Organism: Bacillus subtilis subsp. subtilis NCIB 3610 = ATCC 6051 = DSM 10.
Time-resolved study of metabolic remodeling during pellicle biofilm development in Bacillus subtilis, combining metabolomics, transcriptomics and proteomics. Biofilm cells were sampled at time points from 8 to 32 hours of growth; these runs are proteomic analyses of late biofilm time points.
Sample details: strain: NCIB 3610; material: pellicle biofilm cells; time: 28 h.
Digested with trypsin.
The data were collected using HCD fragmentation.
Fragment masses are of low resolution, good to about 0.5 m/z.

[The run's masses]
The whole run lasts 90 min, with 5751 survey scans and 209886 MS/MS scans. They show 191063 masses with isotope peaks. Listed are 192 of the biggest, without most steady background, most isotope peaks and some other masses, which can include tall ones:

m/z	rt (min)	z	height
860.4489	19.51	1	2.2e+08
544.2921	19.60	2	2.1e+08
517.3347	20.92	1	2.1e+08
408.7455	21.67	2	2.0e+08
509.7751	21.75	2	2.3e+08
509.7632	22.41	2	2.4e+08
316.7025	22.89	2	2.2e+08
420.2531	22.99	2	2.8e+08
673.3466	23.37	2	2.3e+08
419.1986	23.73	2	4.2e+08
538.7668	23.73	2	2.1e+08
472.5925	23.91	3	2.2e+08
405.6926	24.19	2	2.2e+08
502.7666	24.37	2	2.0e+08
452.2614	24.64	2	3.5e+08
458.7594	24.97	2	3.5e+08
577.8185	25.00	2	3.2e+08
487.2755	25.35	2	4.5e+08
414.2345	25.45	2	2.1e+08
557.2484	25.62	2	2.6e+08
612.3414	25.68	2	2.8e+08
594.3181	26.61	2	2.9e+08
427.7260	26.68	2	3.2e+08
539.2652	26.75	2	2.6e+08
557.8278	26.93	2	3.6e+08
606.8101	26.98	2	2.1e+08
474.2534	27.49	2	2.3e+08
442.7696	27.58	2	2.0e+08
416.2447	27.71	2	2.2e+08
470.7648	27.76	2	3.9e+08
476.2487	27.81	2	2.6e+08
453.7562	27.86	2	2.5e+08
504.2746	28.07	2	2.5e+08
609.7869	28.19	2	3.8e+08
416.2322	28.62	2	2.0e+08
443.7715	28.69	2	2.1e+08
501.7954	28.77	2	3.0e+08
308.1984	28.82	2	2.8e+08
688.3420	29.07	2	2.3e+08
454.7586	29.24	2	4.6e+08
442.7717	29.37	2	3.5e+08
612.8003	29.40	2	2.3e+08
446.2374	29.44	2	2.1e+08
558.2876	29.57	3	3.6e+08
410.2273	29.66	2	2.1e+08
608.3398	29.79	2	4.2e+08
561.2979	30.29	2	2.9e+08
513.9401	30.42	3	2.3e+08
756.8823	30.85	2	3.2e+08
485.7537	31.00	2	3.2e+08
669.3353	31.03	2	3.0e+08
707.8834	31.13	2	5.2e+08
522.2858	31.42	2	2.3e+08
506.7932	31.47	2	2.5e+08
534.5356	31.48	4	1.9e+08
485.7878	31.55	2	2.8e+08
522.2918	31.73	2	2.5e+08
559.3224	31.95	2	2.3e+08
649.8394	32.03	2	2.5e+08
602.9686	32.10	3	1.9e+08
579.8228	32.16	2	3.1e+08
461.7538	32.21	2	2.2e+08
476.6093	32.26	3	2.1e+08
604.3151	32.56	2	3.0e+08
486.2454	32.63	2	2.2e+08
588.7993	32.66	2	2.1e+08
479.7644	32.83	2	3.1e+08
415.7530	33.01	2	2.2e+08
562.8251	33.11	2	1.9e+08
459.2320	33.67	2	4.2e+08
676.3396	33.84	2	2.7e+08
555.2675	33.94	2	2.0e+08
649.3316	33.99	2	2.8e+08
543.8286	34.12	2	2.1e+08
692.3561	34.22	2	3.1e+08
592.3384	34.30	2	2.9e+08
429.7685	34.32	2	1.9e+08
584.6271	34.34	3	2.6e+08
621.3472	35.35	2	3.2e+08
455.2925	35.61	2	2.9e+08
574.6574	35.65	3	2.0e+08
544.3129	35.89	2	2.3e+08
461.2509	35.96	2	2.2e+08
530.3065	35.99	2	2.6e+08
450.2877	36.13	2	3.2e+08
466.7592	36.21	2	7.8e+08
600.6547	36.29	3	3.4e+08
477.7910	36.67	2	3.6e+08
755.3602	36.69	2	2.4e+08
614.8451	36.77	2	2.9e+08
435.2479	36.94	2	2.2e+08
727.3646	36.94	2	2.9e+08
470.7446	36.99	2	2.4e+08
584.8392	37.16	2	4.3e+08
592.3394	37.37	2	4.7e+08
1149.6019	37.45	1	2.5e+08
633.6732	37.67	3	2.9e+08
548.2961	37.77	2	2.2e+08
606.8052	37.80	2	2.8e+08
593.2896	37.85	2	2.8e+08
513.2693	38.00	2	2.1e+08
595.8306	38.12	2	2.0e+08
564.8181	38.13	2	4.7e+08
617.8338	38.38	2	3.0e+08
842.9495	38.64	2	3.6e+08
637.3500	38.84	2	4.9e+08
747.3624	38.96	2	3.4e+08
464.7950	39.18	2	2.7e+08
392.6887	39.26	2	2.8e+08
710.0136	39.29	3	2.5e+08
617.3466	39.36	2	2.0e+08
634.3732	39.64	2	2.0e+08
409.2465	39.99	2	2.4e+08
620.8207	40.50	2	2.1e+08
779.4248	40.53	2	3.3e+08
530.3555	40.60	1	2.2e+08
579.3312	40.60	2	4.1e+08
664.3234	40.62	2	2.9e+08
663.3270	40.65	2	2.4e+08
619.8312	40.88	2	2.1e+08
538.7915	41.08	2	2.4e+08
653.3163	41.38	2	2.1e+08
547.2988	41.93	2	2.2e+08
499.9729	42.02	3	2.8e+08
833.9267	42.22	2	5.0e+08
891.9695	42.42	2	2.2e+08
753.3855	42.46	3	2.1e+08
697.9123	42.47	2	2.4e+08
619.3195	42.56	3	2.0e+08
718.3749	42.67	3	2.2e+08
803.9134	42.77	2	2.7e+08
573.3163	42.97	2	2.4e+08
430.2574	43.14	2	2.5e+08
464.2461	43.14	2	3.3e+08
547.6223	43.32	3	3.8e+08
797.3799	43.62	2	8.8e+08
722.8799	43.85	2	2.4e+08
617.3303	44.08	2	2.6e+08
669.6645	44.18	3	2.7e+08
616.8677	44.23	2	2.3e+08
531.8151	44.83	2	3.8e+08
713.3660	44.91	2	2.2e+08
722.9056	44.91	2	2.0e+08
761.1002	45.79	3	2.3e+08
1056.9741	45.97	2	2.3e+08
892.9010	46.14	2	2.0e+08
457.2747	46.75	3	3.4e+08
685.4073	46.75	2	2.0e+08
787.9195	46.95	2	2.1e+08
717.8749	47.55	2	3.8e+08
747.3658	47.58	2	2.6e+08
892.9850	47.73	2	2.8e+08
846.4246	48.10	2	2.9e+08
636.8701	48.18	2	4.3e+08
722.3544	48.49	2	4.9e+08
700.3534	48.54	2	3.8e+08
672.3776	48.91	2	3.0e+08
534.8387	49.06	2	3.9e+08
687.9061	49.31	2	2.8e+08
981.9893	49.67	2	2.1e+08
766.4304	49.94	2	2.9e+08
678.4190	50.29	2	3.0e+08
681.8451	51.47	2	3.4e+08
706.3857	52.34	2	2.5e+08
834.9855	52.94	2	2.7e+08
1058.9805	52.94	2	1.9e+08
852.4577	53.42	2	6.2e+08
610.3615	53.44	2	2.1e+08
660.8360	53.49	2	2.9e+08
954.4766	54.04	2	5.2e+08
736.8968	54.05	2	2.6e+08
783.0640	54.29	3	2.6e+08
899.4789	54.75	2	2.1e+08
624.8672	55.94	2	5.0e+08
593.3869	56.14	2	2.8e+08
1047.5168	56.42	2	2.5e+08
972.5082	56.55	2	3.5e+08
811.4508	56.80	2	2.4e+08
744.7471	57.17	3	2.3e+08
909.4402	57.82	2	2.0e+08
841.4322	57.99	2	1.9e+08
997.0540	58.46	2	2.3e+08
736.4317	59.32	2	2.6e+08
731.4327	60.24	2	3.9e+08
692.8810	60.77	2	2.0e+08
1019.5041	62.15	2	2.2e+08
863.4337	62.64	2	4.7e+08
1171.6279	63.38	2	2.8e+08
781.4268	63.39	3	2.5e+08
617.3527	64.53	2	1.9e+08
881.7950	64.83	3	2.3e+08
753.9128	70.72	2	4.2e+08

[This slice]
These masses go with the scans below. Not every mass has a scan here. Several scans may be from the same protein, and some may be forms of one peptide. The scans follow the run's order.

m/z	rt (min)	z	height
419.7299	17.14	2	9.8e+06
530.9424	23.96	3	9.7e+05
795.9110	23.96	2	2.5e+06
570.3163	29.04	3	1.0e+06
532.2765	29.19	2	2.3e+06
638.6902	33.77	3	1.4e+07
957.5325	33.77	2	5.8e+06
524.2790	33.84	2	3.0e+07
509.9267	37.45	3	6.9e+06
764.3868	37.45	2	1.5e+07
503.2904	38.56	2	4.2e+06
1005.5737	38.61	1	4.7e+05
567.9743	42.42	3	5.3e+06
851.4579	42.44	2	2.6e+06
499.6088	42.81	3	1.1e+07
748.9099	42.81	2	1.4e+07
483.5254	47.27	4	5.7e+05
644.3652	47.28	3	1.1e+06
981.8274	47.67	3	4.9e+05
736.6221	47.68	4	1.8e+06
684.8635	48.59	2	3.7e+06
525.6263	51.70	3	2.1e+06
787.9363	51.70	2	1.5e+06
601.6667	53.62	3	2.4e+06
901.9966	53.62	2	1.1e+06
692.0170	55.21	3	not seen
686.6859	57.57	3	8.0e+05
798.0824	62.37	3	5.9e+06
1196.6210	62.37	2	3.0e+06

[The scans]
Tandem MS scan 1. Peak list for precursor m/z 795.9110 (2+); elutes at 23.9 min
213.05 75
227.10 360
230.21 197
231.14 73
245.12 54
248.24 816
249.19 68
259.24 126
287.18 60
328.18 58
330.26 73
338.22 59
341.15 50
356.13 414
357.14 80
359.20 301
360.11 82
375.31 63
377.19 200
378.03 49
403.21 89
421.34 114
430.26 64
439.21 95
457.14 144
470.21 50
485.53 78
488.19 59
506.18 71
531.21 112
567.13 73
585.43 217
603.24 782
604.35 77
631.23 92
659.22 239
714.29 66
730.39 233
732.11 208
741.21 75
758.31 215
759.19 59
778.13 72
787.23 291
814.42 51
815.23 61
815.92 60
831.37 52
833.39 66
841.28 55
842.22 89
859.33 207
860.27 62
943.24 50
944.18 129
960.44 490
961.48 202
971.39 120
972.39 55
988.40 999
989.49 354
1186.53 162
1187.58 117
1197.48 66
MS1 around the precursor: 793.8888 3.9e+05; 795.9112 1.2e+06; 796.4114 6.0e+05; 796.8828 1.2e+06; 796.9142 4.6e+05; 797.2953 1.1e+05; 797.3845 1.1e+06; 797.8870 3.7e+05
Match: RFVQQVTEPEETK (99%)
Assigned peaks: 988.40 b8, 248.24 y2, 603.24 y5, 960.44 a8, 989.49 b8 isotope, 659.22 b5, 758.31 b6, 732.11 y6, 859.33 b7, 377.19 y3, 1186.53 a10, 971.39 b8-NH3, 531.21 b4, 631.23 a5, 403.21 b3, 604.35 y5 isotope, 741.21 b6-NH3, 506.18 y4, 714.29 y6-H2O, 833.39 y7, 1197.48 b10-NH3, 860.27 b7 isotope, 815.23 y7-H2O, 287.18 b2-NH3, 488.19 y4-H2O, 759.19 b6 isotope, 972.39 b8-NH3 isotope, 841.28 b7-H2O, 831.37 a7, 378.03 y3 isotope

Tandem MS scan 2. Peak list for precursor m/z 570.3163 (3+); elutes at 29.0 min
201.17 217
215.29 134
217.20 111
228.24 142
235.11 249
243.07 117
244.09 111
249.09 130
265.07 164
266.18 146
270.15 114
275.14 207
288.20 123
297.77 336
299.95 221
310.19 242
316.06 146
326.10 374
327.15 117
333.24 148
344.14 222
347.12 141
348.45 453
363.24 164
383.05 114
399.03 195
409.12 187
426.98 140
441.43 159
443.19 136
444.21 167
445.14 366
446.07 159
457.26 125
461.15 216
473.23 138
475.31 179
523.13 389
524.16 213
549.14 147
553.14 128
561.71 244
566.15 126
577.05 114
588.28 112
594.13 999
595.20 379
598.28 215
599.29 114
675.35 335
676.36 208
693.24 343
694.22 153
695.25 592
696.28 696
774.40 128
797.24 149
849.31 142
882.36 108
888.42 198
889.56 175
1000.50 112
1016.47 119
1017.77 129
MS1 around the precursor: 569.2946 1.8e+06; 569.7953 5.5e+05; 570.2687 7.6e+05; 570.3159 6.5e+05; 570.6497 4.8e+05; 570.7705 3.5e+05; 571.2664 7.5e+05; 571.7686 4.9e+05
Match: HGDVNAVQNVSLSIKK (99%)
Assigned peaks: 594.13 b6 or y11++, 523.13 b5, 445.14 y8++, 693.24 b7, 297.77 b6++, 675.35 y6, 561.71 b11++, 275.14 y2, 888.42 y8, 409.12 b4, 475.31 y4, 694.22 b7 isotope, 347.12 b7++, 774.40 y7, 566.15 a6, 457.26 y4-H2O, 1016.47 y9, 588.28 y5

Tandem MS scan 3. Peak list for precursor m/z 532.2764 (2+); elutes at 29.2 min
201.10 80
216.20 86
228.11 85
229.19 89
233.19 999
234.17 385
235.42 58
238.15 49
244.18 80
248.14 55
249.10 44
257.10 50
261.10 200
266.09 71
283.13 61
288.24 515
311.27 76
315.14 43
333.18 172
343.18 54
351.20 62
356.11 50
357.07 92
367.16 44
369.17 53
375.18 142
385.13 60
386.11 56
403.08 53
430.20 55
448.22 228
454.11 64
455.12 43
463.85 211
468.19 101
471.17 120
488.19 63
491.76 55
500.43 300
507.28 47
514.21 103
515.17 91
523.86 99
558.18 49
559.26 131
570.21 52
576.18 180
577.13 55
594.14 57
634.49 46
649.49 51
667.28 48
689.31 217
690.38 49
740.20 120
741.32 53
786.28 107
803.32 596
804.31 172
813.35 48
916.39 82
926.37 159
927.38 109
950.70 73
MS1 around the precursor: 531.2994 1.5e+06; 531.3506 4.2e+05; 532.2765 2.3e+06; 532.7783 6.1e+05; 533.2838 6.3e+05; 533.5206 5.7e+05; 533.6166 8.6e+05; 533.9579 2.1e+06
Match: M(ox)INLQDVSK (99%)
Assigned peaks: 233.19 a2, 803.32 y7, 234.17 y2, 448.22 y4, 689.31 y6, 261.10 b2, 576.18 y5, 333.18 y3, 804.31 y7 isotope, 375.18 b3, 559.26 y5-NH3, 471.17 b4-NH3, 786.28 y7-NH3, 357.07 b3-H2O, 916.39 y8, 488.19 b4, 430.20 y4-H2O, 577.13 y5 isotope, 690.38 y6 isotope, 558.18 y5-H2O, 813.35 b7-NH3, 315.14 y3-H2O

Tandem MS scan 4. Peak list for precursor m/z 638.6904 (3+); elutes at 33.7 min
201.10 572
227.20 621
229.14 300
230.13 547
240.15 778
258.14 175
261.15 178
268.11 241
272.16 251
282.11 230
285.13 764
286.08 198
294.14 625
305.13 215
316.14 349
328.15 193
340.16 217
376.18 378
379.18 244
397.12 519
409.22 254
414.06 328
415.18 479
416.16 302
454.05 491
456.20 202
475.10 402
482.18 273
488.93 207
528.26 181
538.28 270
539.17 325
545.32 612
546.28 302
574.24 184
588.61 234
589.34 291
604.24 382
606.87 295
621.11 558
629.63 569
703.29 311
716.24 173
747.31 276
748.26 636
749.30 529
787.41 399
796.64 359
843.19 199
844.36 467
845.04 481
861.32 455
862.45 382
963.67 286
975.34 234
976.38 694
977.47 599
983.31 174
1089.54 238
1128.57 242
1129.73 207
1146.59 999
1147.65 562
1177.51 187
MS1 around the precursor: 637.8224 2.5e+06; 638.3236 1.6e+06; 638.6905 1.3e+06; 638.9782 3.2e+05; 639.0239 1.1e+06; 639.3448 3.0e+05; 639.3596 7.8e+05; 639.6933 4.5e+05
Match: LLNGLEKPTSGTVEVAGTK (99%)
Assigned peaks: 1146.59 y12, 227.20 b2, 1147.65 y12 isotope, 844.36 y17++, 861.32 y9, 475.10 y5 or y10++, 787.41 y16++, 604.24 y6, 376.18 y4, 703.29 y7, 305.13 y3, 574.24 y12++

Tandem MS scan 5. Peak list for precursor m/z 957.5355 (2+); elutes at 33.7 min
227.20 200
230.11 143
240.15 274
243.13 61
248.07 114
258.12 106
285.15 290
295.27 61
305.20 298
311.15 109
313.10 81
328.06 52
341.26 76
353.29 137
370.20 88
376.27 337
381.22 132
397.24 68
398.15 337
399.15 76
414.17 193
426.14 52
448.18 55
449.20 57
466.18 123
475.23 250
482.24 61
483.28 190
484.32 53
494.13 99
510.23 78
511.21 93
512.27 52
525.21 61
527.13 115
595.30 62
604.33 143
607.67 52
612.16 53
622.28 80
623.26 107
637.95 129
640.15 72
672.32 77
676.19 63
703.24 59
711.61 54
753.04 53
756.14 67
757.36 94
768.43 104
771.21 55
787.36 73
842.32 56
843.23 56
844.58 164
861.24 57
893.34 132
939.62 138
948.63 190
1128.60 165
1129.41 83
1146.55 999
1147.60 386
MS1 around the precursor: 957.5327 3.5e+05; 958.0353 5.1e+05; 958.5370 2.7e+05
The same neutral mass as scan 4, at another charge and at about the same time. The peaks in common include scan 4's b2, y3, y4, y6, y7 and y12.
Match: LLNGLEKPTSGTVEVAGTK (99%)
Assigned peaks: 1146.55 y12, 1147.60 y12 isotope, 398.15 b4, 376.27 y4, 305.20 y3, 475.23 y5, 227.20 b2, 483.28 a5, 1128.60 y12-H2O, 844.58 y17++ or y9-NH3, 230.11 y2-H2O, 604.33 y6, 381.22 b4-NH3, 637.95 y13++, 248.07 y2, 623.26 b6-NH3, 768.43 b7, 494.13 b5-NH3, 511.21 b5, 370.20 a4, 1129.41 y12-H2O isotope, 313.10 a3, 622.28 b6-H2O, 399.15 b4 isotope, 341.26 b3, 525.21 y11++, 703.24 y7

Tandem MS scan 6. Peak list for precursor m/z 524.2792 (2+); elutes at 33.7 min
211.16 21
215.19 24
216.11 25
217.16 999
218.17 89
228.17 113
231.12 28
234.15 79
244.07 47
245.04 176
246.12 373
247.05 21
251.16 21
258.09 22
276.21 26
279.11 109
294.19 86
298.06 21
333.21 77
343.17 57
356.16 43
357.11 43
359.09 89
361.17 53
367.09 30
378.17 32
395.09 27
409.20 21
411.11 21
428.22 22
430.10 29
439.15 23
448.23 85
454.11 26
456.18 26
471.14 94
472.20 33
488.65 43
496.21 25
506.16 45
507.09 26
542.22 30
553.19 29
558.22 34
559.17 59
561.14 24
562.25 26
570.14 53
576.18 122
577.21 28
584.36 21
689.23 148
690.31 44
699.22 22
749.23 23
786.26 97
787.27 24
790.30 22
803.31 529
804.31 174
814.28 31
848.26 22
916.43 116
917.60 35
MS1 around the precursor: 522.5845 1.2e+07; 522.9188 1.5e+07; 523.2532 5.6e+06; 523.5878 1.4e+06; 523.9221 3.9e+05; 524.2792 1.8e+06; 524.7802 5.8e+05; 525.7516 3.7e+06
Against scan 3, this peptide measures about 15.99 Da lighter. The peaks in common include scan 3's y2, y3, y4, y5, y6, y7 and y8. Moved by the same mass: scan 3's b2 to 245.04, b3 to 359.09, b4 to 472.20.
Match: MINLQDVSK (99%)
Assigned peaks: 217.16 a2, 803.31 y7, 245.04 b2, 804.31 y7 isotope, 689.23 y6, 576.18 y5, 916.43 y8, 786.26 y7-NH3 or a7, 359.09 b3, 448.23 y4, 234.15 y2, 333.21 y3, 559.17 y5-NH3, 690.31 y6 isotope, 917.60 y8 isotope, 558.22 y5-H2O, 472.20 b4, 814.28 b7, 430.10 y4-H2O, 577.21 y5 isotope, 454.11 b4-H2O

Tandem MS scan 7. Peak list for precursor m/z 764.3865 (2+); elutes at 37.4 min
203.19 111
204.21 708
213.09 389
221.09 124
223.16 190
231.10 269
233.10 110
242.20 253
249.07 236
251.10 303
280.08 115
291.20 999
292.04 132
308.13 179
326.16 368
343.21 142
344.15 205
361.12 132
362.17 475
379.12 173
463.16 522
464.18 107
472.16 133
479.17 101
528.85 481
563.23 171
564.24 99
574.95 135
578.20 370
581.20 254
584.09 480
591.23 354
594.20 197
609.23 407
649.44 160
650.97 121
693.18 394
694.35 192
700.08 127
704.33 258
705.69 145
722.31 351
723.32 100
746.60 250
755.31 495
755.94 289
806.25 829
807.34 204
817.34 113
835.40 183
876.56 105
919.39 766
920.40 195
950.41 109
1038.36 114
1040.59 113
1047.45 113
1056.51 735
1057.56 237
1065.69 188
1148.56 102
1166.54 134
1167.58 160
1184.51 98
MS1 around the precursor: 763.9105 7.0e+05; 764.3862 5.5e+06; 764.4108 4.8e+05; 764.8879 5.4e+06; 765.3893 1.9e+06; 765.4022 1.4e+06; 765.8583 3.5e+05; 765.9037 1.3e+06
Match: ETLQHLLDDTASGK (99%)
Assigned peaks: 291.20 y3, 806.25 y8, 919.39 y9, 1056.51 y10, 204.21 y2, 463.16 y5, 755.31 p-H2O++, 528.85 y10++, 362.17 y4, 609.23 b5, 693.18 y7, 213.09 b2-H2O, 578.20 y6, 326.16 b3-H2O, 591.23 b5-H2O, 722.31 b6, 231.10 b2, 704.33 b6-H2O, 581.20 a5, 1057.56 y10 isotope, 344.15 b3, 807.34 y8 isotope, 920.40 y9 isotope, 835.40 b7, 649.44 y12++, 1166.54 b10, 472.16 b4, 700.08 y13++, 817.34 b7-H2O, 1047.45 b9-H2O, 950.41 b8, 464.18 y5 isotope, 1148.56 b10-H2O, 723.32 b6 isotope, 1184.51 y11

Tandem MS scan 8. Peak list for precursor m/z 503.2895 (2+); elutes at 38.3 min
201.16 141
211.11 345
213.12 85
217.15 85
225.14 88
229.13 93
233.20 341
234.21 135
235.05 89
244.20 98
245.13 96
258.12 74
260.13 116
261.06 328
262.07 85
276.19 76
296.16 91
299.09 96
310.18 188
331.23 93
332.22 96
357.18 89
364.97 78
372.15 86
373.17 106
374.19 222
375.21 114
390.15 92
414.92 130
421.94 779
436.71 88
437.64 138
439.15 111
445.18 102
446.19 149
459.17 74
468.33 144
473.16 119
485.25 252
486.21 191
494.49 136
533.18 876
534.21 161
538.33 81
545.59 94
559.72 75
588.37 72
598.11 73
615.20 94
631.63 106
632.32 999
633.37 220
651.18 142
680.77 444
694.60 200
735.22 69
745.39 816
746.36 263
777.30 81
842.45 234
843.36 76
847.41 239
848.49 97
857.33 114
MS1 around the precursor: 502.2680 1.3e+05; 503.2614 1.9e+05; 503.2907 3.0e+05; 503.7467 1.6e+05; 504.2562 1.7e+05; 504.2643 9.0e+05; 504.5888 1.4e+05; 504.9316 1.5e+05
Match: YPLVSALSR (90%)
Assigned peaks: 632.32 y6, 533.18 y5, 745.39 y7, 421.94 y8++, 233.20 a2, 261.06 b2, 746.36 y7 isotope, 842.45 y8, 374.19 b3, 633.37 y6 isotope, 534.21 y5 isotope, 446.19 y4, 494.49 p-H2O++, 473.16 b4, 375.21 y3, 373.17 y7++, 357.18 y3-H2O, 262.07 y2, 843.36 y8 isotope, 258.12 y5-H2O++

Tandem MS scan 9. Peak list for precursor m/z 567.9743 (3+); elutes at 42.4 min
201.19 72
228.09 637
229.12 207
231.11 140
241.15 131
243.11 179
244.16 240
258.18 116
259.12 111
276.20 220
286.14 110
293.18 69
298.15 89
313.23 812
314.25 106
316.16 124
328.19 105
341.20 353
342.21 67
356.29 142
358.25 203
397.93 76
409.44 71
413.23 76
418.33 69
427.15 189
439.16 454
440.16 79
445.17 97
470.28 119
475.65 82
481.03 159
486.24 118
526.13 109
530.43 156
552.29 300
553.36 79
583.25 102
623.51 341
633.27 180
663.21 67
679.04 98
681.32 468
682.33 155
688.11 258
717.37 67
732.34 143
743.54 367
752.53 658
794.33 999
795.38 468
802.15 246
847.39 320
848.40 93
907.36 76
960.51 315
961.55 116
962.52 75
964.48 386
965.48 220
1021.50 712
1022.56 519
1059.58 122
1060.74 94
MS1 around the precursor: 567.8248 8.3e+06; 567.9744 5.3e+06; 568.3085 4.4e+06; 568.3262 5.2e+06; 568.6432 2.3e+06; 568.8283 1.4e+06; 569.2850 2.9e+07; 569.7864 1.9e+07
Match: VVEEGEVLDVFKNPK (99%)
Assigned peaks: 752.53 y13++, 439.16 b4-H2O, 623.51 y11++, 847.39 y7, 960.51 y8, 688.11 y12++, 802.15 y14++, 244.16 y2, 358.25 y3, 633.27 y5, 481.03 y8++, 530.43 y9++, 732.34 y6, 1059.58 y9, 486.24 y4, 961.55 y8 isotope, 328.19 b3, 1060.74 y9 isotope, 848.40 y7 isotope, 440.16 b4-H2O isotope

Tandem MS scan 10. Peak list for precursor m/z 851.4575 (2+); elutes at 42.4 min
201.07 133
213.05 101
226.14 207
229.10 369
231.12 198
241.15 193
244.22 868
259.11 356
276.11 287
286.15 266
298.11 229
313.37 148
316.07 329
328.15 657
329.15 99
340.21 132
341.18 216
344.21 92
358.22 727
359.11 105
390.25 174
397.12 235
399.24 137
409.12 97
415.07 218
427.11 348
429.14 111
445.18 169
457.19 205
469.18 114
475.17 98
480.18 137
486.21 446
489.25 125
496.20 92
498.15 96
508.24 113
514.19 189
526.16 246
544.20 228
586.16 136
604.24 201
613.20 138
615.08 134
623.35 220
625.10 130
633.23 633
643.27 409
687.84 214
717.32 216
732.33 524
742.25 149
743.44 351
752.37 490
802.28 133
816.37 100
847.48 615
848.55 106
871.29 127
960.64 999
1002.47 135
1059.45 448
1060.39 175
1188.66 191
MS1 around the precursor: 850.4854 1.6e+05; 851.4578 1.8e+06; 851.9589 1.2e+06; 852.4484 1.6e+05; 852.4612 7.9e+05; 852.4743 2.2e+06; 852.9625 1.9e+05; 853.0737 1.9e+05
The same neutral mass as scan 9, at another charge and at about the same time. Recurring here: that scan's y5, y6, y7, y8, y9, y11++, y12++ and y13++.
Match: VVEEGEVLDVFKNPK (99%)
Assigned peaks: 960.64 y8, 244.22 y2, 358.22 y3, 328.15 b3, 633.23 y5, 847.48 y7, 732.33 y6, 752.37 y13++, 1059.45 y9, 486.21 y4, 643.27 b6, 623.35 y11++, 341.18 y3-NH3, 687.84 y12++, 226.14 y2-H2O, 457.19 b4, 1188.66 y10, 514.19 b5, 1060.39 y9 isotope, 742.25 b7, 340.21 y3-H2O, 469.18 y4-NH3, 429.14 a4, 848.55 y7 isotope, 359.11 y3 isotope, 496.20 b5-H2O

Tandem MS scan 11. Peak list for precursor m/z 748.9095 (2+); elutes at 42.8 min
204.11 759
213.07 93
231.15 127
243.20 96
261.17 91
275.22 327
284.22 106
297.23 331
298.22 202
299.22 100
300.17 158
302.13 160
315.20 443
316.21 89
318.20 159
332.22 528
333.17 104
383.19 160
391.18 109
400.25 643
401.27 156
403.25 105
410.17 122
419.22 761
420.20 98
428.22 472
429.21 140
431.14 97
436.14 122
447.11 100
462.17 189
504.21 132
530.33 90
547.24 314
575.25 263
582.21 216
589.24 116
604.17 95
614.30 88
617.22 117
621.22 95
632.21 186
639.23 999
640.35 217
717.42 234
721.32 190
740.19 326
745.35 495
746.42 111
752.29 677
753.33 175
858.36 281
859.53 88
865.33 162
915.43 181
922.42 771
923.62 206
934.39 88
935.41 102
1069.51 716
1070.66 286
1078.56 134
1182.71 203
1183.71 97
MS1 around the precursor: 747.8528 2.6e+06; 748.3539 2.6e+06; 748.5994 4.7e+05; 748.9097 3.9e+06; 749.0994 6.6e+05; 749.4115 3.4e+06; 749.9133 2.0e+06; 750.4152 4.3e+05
Match: KGEIFGIIGYSGAGK (99%)
Assigned peaks: 639.23 y7, 922.42 y10, 419.22 y5, 204.11 y2, 1069.51 y11, 752.29 y8, 332.22 y4, 745.35 b7, 428.22 b4, 315.20 b3, 275.22 y3, 740.19 p-H2O++, 547.24 a5, 1070.66 y11 isotope, 858.36 b8, 575.25 b5, 717.42 a7, 640.35 y7 isotope, 582.21 y6, 1182.71 y12, 632.21 b6, 915.43 b9, 753.33 y8 isotope, 865.33 y9, 429.21 b4 isotope, 1078.56 b10, 410.17 b4-H2O, 746.42 b7 isotope, 420.20 y5 isotope, 1183.71 y12 isotope, 621.22 y7-H2O, 614.30 b6-H2O, 859.53 b8 isotope

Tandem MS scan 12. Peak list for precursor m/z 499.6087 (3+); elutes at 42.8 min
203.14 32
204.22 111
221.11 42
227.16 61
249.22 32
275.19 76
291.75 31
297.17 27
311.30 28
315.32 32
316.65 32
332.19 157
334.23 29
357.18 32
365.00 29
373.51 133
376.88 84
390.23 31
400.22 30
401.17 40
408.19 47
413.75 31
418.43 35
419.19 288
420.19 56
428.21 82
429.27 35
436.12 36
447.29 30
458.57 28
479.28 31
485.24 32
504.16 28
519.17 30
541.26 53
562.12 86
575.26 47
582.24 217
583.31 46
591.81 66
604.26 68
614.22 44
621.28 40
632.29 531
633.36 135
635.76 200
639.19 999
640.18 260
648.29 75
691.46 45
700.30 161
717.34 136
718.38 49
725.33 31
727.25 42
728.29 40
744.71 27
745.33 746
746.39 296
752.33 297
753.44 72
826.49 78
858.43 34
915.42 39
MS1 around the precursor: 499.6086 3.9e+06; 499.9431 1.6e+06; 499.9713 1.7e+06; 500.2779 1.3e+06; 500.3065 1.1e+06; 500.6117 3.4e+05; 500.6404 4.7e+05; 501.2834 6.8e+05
Same neutral mass as scan 11, in a different charge state and at about the same time. Shared peaks include that scan's b9, y2, y3, y4, y5, y6, y7 and y8.
Match: KGEIFGIIGYSGAGK (99%)
Assigned peaks: 639.19 y7, 745.33 b7, 632.29 b6, 752.33 y8, 746.39 b7 isotope, 419.19 y5, 640.18 y7 isotope, 582.24 y6, 332.19 y4, 633.36 b6 isotope, 373.51 b7++, 204.22 y2, 376.88 y8++, 428.21 b4, 275.19 y3, 753.44 y8 isotope, 591.81 y12++, 420.19 y5 isotope, 575.26 b5, 401.17 y5-H2O, 915.42 b9, 858.43 b8

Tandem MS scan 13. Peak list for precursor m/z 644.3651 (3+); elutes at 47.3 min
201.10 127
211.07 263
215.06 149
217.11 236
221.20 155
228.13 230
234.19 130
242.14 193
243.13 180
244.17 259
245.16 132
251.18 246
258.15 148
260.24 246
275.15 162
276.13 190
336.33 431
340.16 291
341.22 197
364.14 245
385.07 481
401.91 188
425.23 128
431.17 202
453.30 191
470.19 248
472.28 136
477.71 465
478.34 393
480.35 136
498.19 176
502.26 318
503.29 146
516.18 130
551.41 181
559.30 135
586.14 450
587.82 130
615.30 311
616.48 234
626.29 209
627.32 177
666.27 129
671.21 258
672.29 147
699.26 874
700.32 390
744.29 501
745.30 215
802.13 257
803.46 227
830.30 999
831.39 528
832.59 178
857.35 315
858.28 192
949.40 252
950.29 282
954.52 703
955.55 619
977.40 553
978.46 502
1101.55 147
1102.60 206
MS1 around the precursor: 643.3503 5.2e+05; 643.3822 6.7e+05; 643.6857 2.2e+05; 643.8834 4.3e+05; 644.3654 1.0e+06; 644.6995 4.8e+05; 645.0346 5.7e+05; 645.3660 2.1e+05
Match: TVRDNIMFPLEIAGVKK (99%)
Assigned peaks: 830.30 b7, 699.26 b6, 954.52 y9, 977.40 b8, 831.39 b7 isotope, 744.29 y7, 477.71 y9++, 586.14 b5, 700.32 b6 isotope, 502.26 y5, 857.35 y8, 615.30 y6, 745.30 y7 isotope, 431.17 y4, 858.28 y8 isotope, 551.41 y10++, 275.15 y2, 1101.55 y10, 503.29 y5 isotope, 480.35 b8-H2O++, 472.28 b4, 201.10 b2

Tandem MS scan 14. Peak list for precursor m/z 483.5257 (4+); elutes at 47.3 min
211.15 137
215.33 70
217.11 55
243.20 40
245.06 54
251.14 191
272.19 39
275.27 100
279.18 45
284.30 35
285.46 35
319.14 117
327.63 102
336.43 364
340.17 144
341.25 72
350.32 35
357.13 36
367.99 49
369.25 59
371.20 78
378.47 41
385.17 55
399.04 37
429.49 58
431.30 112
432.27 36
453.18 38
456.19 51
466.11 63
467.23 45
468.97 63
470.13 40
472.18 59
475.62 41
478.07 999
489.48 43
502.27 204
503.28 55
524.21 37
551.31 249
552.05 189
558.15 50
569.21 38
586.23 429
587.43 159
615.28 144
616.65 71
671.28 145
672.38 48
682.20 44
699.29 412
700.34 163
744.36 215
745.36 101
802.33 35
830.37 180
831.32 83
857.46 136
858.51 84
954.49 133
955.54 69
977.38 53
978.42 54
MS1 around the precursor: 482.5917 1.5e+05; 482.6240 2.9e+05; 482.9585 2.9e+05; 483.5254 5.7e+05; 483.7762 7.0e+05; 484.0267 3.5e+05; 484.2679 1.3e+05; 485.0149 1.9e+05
Same neutral mass as scan 13, at another charge and at about the same time. Recurring here: scan 13's y4, y5, y6, y7, y8, y9, y9++ and y10++.
Match: TVRDNIMFPLEIAGVKK (99%)
Assigned peaks: 478.07 y9++, 586.23 b5, 699.29 b6, 551.31 y10++, 744.36 y7, 502.27 y5, 830.37 b7, 700.34 b6 isotope, 671.28 a6, 615.28 y6, 340.17 b3-NH3, 857.46 y8, 954.49 y9, 319.14 y9+++, 431.30 y4, 745.36 y7 isotope, 275.27 y2, 858.51 y8 isotope, 831.32 b7 isotope, 955.54 y9 isotope, 472.18 b4, 503.28 y5 isotope, 977.38 b8, 569.21 b5-NH3, 432.27 y4 isotope

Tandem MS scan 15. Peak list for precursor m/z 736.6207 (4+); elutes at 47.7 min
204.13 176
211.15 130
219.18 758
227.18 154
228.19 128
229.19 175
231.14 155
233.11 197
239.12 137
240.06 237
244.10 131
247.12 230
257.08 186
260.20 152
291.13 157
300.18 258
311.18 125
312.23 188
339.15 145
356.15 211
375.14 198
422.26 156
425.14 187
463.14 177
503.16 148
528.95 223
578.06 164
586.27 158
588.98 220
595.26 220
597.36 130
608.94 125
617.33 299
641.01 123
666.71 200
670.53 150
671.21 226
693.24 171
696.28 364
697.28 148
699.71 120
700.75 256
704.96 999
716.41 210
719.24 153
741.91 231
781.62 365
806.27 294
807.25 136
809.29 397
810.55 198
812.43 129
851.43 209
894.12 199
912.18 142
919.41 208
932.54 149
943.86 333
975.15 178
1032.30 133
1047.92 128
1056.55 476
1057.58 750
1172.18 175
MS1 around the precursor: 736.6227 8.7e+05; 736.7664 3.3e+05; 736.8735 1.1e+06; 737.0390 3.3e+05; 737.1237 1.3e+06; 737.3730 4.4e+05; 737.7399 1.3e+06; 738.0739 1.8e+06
Compared with scan 7, the neutral mass is about 1415.70 Da heavier. Recurring here: that scan's y2, y3, y5, y6, y7, y8, y9 and y10++.
Match: FVQQVTEPEETKETLQHLLDDTASGK (99%)
Assigned peaks: 704.96 y19+++, 219.18 a2, 1056.55 y10 or y19++, 781.62 y21+++, 943.86 y17++, 806.27 y8, 247.12 b2, 528.95 y10++, 919.41 y9, 375.14 b3, 463.14 y5, 204.13 y2, 229.19 b2-H2O, 693.24 y7, 578.06 y6, 291.13 y3, 503.16 b4, 807.25 y8 isotope

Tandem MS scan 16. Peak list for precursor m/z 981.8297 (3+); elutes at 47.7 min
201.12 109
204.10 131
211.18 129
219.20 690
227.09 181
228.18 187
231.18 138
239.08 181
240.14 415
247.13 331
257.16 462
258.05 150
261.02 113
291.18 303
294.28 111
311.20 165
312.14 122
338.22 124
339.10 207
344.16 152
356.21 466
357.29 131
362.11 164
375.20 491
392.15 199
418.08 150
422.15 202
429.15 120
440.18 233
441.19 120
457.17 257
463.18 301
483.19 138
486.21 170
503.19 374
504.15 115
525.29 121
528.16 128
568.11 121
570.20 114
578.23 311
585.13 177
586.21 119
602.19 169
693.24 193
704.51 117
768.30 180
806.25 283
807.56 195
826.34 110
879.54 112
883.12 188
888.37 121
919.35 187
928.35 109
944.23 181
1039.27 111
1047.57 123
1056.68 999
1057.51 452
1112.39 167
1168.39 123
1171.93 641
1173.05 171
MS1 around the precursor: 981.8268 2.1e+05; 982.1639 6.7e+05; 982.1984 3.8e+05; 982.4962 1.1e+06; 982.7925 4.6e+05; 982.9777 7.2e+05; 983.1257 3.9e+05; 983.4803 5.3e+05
The same neutral mass as scan 15, in a different charge state and at about the same time. Recurring here: scan 15's b4, y2, y3, y5, y6, y7, y8 and y9.
Match: FVQQVTEPEETKETLQHLLDDTASGK (99%)
Assigned peaks: 1056.68 y19++, 219.20 a2, 1171.93 y21++, 375.20 b3, 503.19 b4, 247.13 b2, 578.23 y6, 291.18 y3, 463.18 y5, 806.25 y8, 693.24 y7, 919.35 y9, 486.21 b4-NH3, 602.19 b5, 362.11 y4, 344.16 y4-H2O, 204.10 y2, 1047.57 y19-H2O++, 504.15 b4 isotope

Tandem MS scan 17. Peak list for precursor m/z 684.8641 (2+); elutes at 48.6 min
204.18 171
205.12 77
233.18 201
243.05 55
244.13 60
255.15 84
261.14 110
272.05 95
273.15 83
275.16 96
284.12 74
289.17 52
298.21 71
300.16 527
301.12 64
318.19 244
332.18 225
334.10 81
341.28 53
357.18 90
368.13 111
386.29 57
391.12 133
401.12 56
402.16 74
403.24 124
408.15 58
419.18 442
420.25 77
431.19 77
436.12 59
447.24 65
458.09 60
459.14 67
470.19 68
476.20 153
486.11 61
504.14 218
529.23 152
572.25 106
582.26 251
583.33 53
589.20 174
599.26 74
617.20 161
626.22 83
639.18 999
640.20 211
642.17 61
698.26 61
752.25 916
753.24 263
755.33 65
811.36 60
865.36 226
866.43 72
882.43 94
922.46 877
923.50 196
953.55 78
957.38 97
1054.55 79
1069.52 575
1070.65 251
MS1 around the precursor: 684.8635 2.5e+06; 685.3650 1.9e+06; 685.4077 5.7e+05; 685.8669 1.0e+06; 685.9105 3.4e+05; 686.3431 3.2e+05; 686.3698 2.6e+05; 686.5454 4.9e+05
Against scan 12, the neutral mass is about 128.09 Da lighter. The peaks in common include scan 12's y2, y3, y4, y5, y6, y7 and y8. Moved by the same mass: that scan's b4 to 300.16 (b3 here), b5 to 447.24 (b4 here), b6 to 504.14 (b5 here), b7 to 617.20 (b6 here).
Match: GEIFGIIGYSGAGK (99%)
Assigned peaks: 639.18 y7, 752.25 y8, 922.46 y10, 1069.52 y11, 300.16 b3, 419.18 y5, 753.24 y8 isotope, 1070.65 y11 isotope, 582.26 y6, 865.36 y9, 332.18 y4, 504.14 b5, 640.20 y7 isotope, 923.50 y10 isotope, 589.20 a6, 204.18 y2, 617.20 b6, 476.20 a5, 275.16 y3, 272.05 a3, 420.25 y5 isotope, 402.16 y5-NH3, 599.26 b6-H2O, 866.43 y9 isotope, 447.24 b4, 486.11 b5-H2O, 401.12 y5-H2O, 583.33 y6 isotope

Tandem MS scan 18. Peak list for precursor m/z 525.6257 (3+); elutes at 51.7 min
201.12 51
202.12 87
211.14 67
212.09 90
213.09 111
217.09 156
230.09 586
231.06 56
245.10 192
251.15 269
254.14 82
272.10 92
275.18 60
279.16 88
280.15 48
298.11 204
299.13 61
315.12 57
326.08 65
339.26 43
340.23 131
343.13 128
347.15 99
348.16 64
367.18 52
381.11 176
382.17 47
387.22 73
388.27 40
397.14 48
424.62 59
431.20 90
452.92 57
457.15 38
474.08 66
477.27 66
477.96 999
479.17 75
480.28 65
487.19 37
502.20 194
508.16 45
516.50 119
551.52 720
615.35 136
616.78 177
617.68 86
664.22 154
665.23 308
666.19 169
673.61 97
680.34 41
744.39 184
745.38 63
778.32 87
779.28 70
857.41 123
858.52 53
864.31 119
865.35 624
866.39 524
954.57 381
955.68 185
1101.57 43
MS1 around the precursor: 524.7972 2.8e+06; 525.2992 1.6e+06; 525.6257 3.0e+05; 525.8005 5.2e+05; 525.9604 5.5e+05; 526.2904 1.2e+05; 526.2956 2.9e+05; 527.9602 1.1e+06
Relative to scan 13, this peptide measures about 356.22 Da lighter. Shared peaks include scan 13's y5, y6, y7, y8, y9, y9++, y10 and y10++. Moved by the same mass: scan 13's b5 to 230.09 (b2 here), b6 to 343.13 (b3 here), b7 to 474.08 (b4 here).
Match: DNIMFPLEIAGVKK (99%)
Assigned peaks: 477.96 y9++, 551.52 y10++, 230.09 b2, 954.57 y9, 502.20 y5, 955.68 y9 isotope, 744.39 y7, 616.78 y11++, 615.35 y6, 343.13 b3, 857.41 y8, 213.09 b2-NH3, 673.61 y12++, 431.20 y4, 212.09 b2-H2O, 202.12 a2, 474.08 b4, 326.08 b3-NH3, 745.38 y7 isotope, 275.18 y2, 315.12 a3, 858.52 y8 isotope, 1101.57 y10, 457.15 b4-NH3

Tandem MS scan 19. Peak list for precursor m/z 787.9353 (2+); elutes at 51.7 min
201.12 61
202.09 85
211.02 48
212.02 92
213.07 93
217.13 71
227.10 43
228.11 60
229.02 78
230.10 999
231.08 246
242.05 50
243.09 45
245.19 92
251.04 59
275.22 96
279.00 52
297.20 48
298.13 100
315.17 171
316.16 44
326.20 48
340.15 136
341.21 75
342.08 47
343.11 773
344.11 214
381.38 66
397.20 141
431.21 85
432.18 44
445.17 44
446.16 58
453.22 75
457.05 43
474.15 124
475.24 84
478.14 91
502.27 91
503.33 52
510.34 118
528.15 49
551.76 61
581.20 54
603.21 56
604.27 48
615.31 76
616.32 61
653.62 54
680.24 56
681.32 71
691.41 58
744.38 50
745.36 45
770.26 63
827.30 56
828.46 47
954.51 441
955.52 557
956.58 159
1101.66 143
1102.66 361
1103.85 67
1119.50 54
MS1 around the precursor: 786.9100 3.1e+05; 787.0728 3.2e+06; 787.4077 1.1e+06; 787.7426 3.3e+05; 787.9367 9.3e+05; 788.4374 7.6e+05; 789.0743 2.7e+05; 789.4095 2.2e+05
Same neutral mass as scan 18, at another charge and at about the same time. Recurring here: scan 18's b4, y2, y4, y5, y6, y7, y9 and y10.
Match: DNIMFPLEIAGVKK (99%)
Assigned peaks: 230.10 b2, 343.11 b3, 954.51 y9, 315.17 a3, 1101.66 y10, 474.15 b4, 275.22 y2, 213.07 b2-NH3, 212.02 b2-H2O, 502.27 y5, 202.09 a2, 431.21 y4, 615.31 y6, 446.16 a4, 603.21 b5-H2O, 744.38 y7, 326.20 b3-NH3, 457.05 b4-NH3

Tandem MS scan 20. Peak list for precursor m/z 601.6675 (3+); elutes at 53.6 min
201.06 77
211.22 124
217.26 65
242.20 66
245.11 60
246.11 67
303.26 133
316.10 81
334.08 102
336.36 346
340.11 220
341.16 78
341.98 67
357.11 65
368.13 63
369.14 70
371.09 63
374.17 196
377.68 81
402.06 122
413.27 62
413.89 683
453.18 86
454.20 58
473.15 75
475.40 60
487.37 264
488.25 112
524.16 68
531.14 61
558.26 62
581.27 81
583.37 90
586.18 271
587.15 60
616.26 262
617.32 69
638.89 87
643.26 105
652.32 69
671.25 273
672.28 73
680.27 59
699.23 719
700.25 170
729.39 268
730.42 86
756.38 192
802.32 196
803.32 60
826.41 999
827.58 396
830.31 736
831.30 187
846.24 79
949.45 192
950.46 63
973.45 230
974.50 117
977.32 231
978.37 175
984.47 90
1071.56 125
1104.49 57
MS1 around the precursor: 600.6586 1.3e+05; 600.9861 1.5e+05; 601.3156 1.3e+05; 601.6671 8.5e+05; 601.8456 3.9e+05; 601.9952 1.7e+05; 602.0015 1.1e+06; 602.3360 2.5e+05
Compared with scan 13, this peptide measures about 128.09 Da lighter. Recurring here: that scan's b2, b5, b6, b7 and b8. Moved by the same mass, divided by the ion's charge: scan 13's y5 to 374.17 (y4 here), y7 to 616.26 (y6 here), y8 to 729.39 (y7 here), y9 to 826.41 (y8 here), y9++ to 413.89 (y8++ here).
Match: TVRDNIMFPLEIAGVK (99%)
Assigned peaks: 826.41 y8, 830.31 b7, 699.23 b6, 413.89 y8++, 827.58 y8 isotope, 671.25 a6, 586.18 b5, 729.39 y7, 487.37 y9++ or y5, 616.26 y6, 977.32 b8, 973.45 y9, 340.11 b3-NH3, 802.32 a7 or y14++, 374.17 y4, 831.30 b7 isotope, 978.37 b8 isotope, 700.25 b6 isotope, 974.50 y9 isotope, 730.42 y7 isotope, 201.06 b2, 617.32 y6 isotope, 246.11 y2, 587.15 b5 isotope, 1104.49 y10

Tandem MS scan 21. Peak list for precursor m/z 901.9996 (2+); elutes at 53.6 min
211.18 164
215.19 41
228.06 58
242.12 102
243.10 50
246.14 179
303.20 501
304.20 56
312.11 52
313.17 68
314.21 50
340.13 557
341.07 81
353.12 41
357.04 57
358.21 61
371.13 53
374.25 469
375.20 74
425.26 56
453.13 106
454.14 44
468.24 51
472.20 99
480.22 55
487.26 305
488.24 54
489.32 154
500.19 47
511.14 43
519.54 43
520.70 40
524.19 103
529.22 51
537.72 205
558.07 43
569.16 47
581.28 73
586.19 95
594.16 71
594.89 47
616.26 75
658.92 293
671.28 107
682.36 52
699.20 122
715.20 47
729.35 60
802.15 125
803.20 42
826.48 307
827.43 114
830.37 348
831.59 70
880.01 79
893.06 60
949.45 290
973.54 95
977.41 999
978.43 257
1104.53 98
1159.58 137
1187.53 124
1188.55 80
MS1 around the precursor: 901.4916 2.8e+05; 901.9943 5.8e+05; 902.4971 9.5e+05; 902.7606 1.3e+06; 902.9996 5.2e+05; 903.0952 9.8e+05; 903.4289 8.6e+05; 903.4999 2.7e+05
The same neutral mass as scan 20, in a different charge state and at about the same time. Shared peaks include that scan's b8, y2, y4, y6, y7, y8, y9 and y10.
Match: TVRDNIMFPLEIAGVK (99%)
Assigned peaks: 977.41 b8, 340.13 b3-NH3, 303.20 y3, 374.25 y4, 830.37 b7, 826.48 y8, 487.26 y5, 658.92 b11++, 949.45 a8, 978.43 b8 isotope, 537.72 b9++, 246.14 y2, 489.32 b8++, 1159.58 a10, 802.15 y14++, 1187.53 b10, 699.20 b6, 827.43 y8 isotope, 671.28 a6, 472.20 b4, 1104.53 y10, 973.54 y9, 586.19 b5, 1188.55 b10 isotope, 616.26 y6, 375.20 y4 isotope, 893.06 p-H2O++, 729.35 y7, 228.06 y2-H2O, 488.24 y5 isotope, 682.36 b6-NH3, 569.16 b5-NH3

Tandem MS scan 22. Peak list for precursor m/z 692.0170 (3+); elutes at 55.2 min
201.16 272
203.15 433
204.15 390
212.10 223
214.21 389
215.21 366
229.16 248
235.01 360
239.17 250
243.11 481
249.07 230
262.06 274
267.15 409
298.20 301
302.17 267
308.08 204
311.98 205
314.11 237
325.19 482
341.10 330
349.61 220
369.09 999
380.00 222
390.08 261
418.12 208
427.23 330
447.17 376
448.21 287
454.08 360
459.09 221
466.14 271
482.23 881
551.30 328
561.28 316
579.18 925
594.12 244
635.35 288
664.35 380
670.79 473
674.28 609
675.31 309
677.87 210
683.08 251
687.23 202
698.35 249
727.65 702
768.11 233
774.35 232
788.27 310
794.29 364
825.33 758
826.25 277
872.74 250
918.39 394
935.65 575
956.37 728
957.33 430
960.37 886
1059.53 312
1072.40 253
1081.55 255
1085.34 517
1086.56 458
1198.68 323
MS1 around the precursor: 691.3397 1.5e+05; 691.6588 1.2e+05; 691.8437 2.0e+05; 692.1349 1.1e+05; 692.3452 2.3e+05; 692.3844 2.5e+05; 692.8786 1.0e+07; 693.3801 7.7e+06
Match: HEISM(ox)IFQHFNLLWSR (99%)
Assigned peaks: 674.28 y5 or y10++, 935.65 y7, 267.15 b2, 561.28 y4, 788.27 y6, 262.06 y2, 1072.40 y8, 239.17 a2, 249.07 b2-H2O, 308.08 b5++

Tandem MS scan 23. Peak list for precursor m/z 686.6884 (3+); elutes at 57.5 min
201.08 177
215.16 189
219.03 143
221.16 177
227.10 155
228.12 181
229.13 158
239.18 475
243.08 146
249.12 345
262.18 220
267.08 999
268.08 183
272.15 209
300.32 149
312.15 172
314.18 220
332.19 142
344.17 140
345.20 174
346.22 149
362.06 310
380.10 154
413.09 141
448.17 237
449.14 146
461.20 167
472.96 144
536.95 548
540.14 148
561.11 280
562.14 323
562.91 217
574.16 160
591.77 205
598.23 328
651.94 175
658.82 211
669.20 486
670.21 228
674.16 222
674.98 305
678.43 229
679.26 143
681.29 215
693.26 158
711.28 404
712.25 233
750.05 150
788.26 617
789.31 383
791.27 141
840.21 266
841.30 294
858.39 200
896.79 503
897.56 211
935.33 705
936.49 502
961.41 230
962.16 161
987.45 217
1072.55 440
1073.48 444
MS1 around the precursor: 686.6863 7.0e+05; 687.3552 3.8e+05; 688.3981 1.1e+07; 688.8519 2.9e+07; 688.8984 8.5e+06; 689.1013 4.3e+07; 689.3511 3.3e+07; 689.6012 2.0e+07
Compared with scan 22, the neutral mass is about 15.99 Da lighter. The peaks in common include that scan's b2, y2, y4, y6, y7 and y8.
Match: HEISMIFQHFNLLWSR (99%)
Assigned peaks: 267.08 b2, 935.33 y7, 788.26 y6, 536.95 y8++, 896.79 y14++, 936.49 y7 isotope, 239.18 a2, 1072.55 y8, 711.28 b6, 789.31 y6 isotope, 598.23 b5, 562.14 b9++, 561.11 y4, 448.17 y3, 712.25 b6 isotope, 961.41 y15++, 262.18 y2, 858.39 b7, 693.26 b6-H2O or b11++, 380.10 b3

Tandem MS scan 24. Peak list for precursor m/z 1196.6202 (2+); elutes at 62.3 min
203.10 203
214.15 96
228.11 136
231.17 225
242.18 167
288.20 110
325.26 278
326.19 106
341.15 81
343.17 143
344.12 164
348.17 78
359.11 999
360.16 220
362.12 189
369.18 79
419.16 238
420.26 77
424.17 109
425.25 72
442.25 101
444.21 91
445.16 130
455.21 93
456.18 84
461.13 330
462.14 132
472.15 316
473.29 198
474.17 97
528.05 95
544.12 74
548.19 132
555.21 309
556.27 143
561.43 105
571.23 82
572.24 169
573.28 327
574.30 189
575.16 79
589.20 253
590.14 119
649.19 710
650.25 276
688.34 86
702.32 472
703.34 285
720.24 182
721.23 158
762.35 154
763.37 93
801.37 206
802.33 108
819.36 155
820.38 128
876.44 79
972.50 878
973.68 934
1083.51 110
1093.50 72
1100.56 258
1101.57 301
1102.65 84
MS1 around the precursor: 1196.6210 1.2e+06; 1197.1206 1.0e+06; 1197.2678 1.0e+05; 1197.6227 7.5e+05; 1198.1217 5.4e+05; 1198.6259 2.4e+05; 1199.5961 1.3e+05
Match: MVQLTFVGESAEQPLITEMIR (99%)
Assigned peaks: 359.11 b3, 972.50 y8, 649.19 y5, 702.32 b6-H2O, 573.28 b5, 472.15 b4, 555.21 b5-H2O, 650.25 y5 isotope, 1100.56 y9, 419.16 y3, 231.17 b2, 360.16 b3 isotope, 801.37 b7-H2O, 203.10 a2, 720.24 b6, 819.36 b7, 762.35 y6, 548.19 y4, 288.20 y2, 1083.51 y9-NH3, 455.21 b4-NH3, 763.37 y6 isotope, 444.21 a4, 341.15 b3-H2O, 876.44 b8, 420.26 y3 isotope

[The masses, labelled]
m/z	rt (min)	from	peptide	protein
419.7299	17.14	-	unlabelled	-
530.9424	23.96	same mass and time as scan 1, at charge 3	RFVQQVTEPEETK	metN
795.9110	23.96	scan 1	RFVQQVTEPEETK	metN
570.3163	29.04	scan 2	HGDVNAVQNVSLSIKK	metN
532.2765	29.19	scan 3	M(ox)INLQDVSK	metN
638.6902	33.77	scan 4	LLNGLEKPTSGTVEVAGTK	metN
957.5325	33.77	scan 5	LLNGLEKPTSGTVEVAGTK	metN
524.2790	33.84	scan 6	MINLQDVSK	metN
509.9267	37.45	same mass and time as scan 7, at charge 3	ETLQHLLDDTASGK	metN
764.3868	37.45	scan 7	ETLQHLLDDTASGK	metN
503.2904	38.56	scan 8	YPLVSALSR	argG
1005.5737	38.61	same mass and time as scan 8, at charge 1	YPLVSALSR	argG
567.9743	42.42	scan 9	VVEEGEVLDVFKNPK	metN
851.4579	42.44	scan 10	VVEEGEVLDVFKNPK	metN
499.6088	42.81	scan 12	KGEIFGIIGYSGAGK	metN
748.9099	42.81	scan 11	KGEIFGIIGYSGAGK	metN
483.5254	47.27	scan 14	TVRDNIMFPLEIAGVKK	metN
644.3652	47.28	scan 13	TVRDNIMFPLEIAGVKK	metN
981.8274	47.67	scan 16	FVQQVTEPEETKETLQHLLDDTASGK	metN
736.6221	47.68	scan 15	FVQQVTEPEETKETLQHLLDDTASGK	metN
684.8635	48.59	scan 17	GEIFGIIGYSGAGK	metN
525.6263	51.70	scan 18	DNIMFPLEIAGVKK	metN
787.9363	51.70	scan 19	DNIMFPLEIAGVKK	metN
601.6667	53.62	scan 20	TVRDNIMFPLEIAGVK	metN
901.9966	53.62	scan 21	TVRDNIMFPLEIAGVK	metN
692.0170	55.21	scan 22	HEISM(ox)IFQHFNLLWSR	metN
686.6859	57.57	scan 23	HEISMIFQHFNLLWSR	metN
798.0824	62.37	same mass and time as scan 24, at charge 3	MVQLTFVGESAEQPLITEMIR	metN
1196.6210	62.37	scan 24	MVQLTFVGESAEQPLITEMIR	metN

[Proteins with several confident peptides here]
- Scans 1, 2, 3, 4, 5, 6, 7, 9, 10, 11, 12, 13, 14, 15, 16, 17, 18, 19, 20, 21, 22, 23 and 24: 14 peptides of Methionine import ATP-binding protein MetN (metN, O32169). These scans cover residues 1-9, 15-44, 50-68, 82-114, 219-233 and 239-286 of its 341 residues.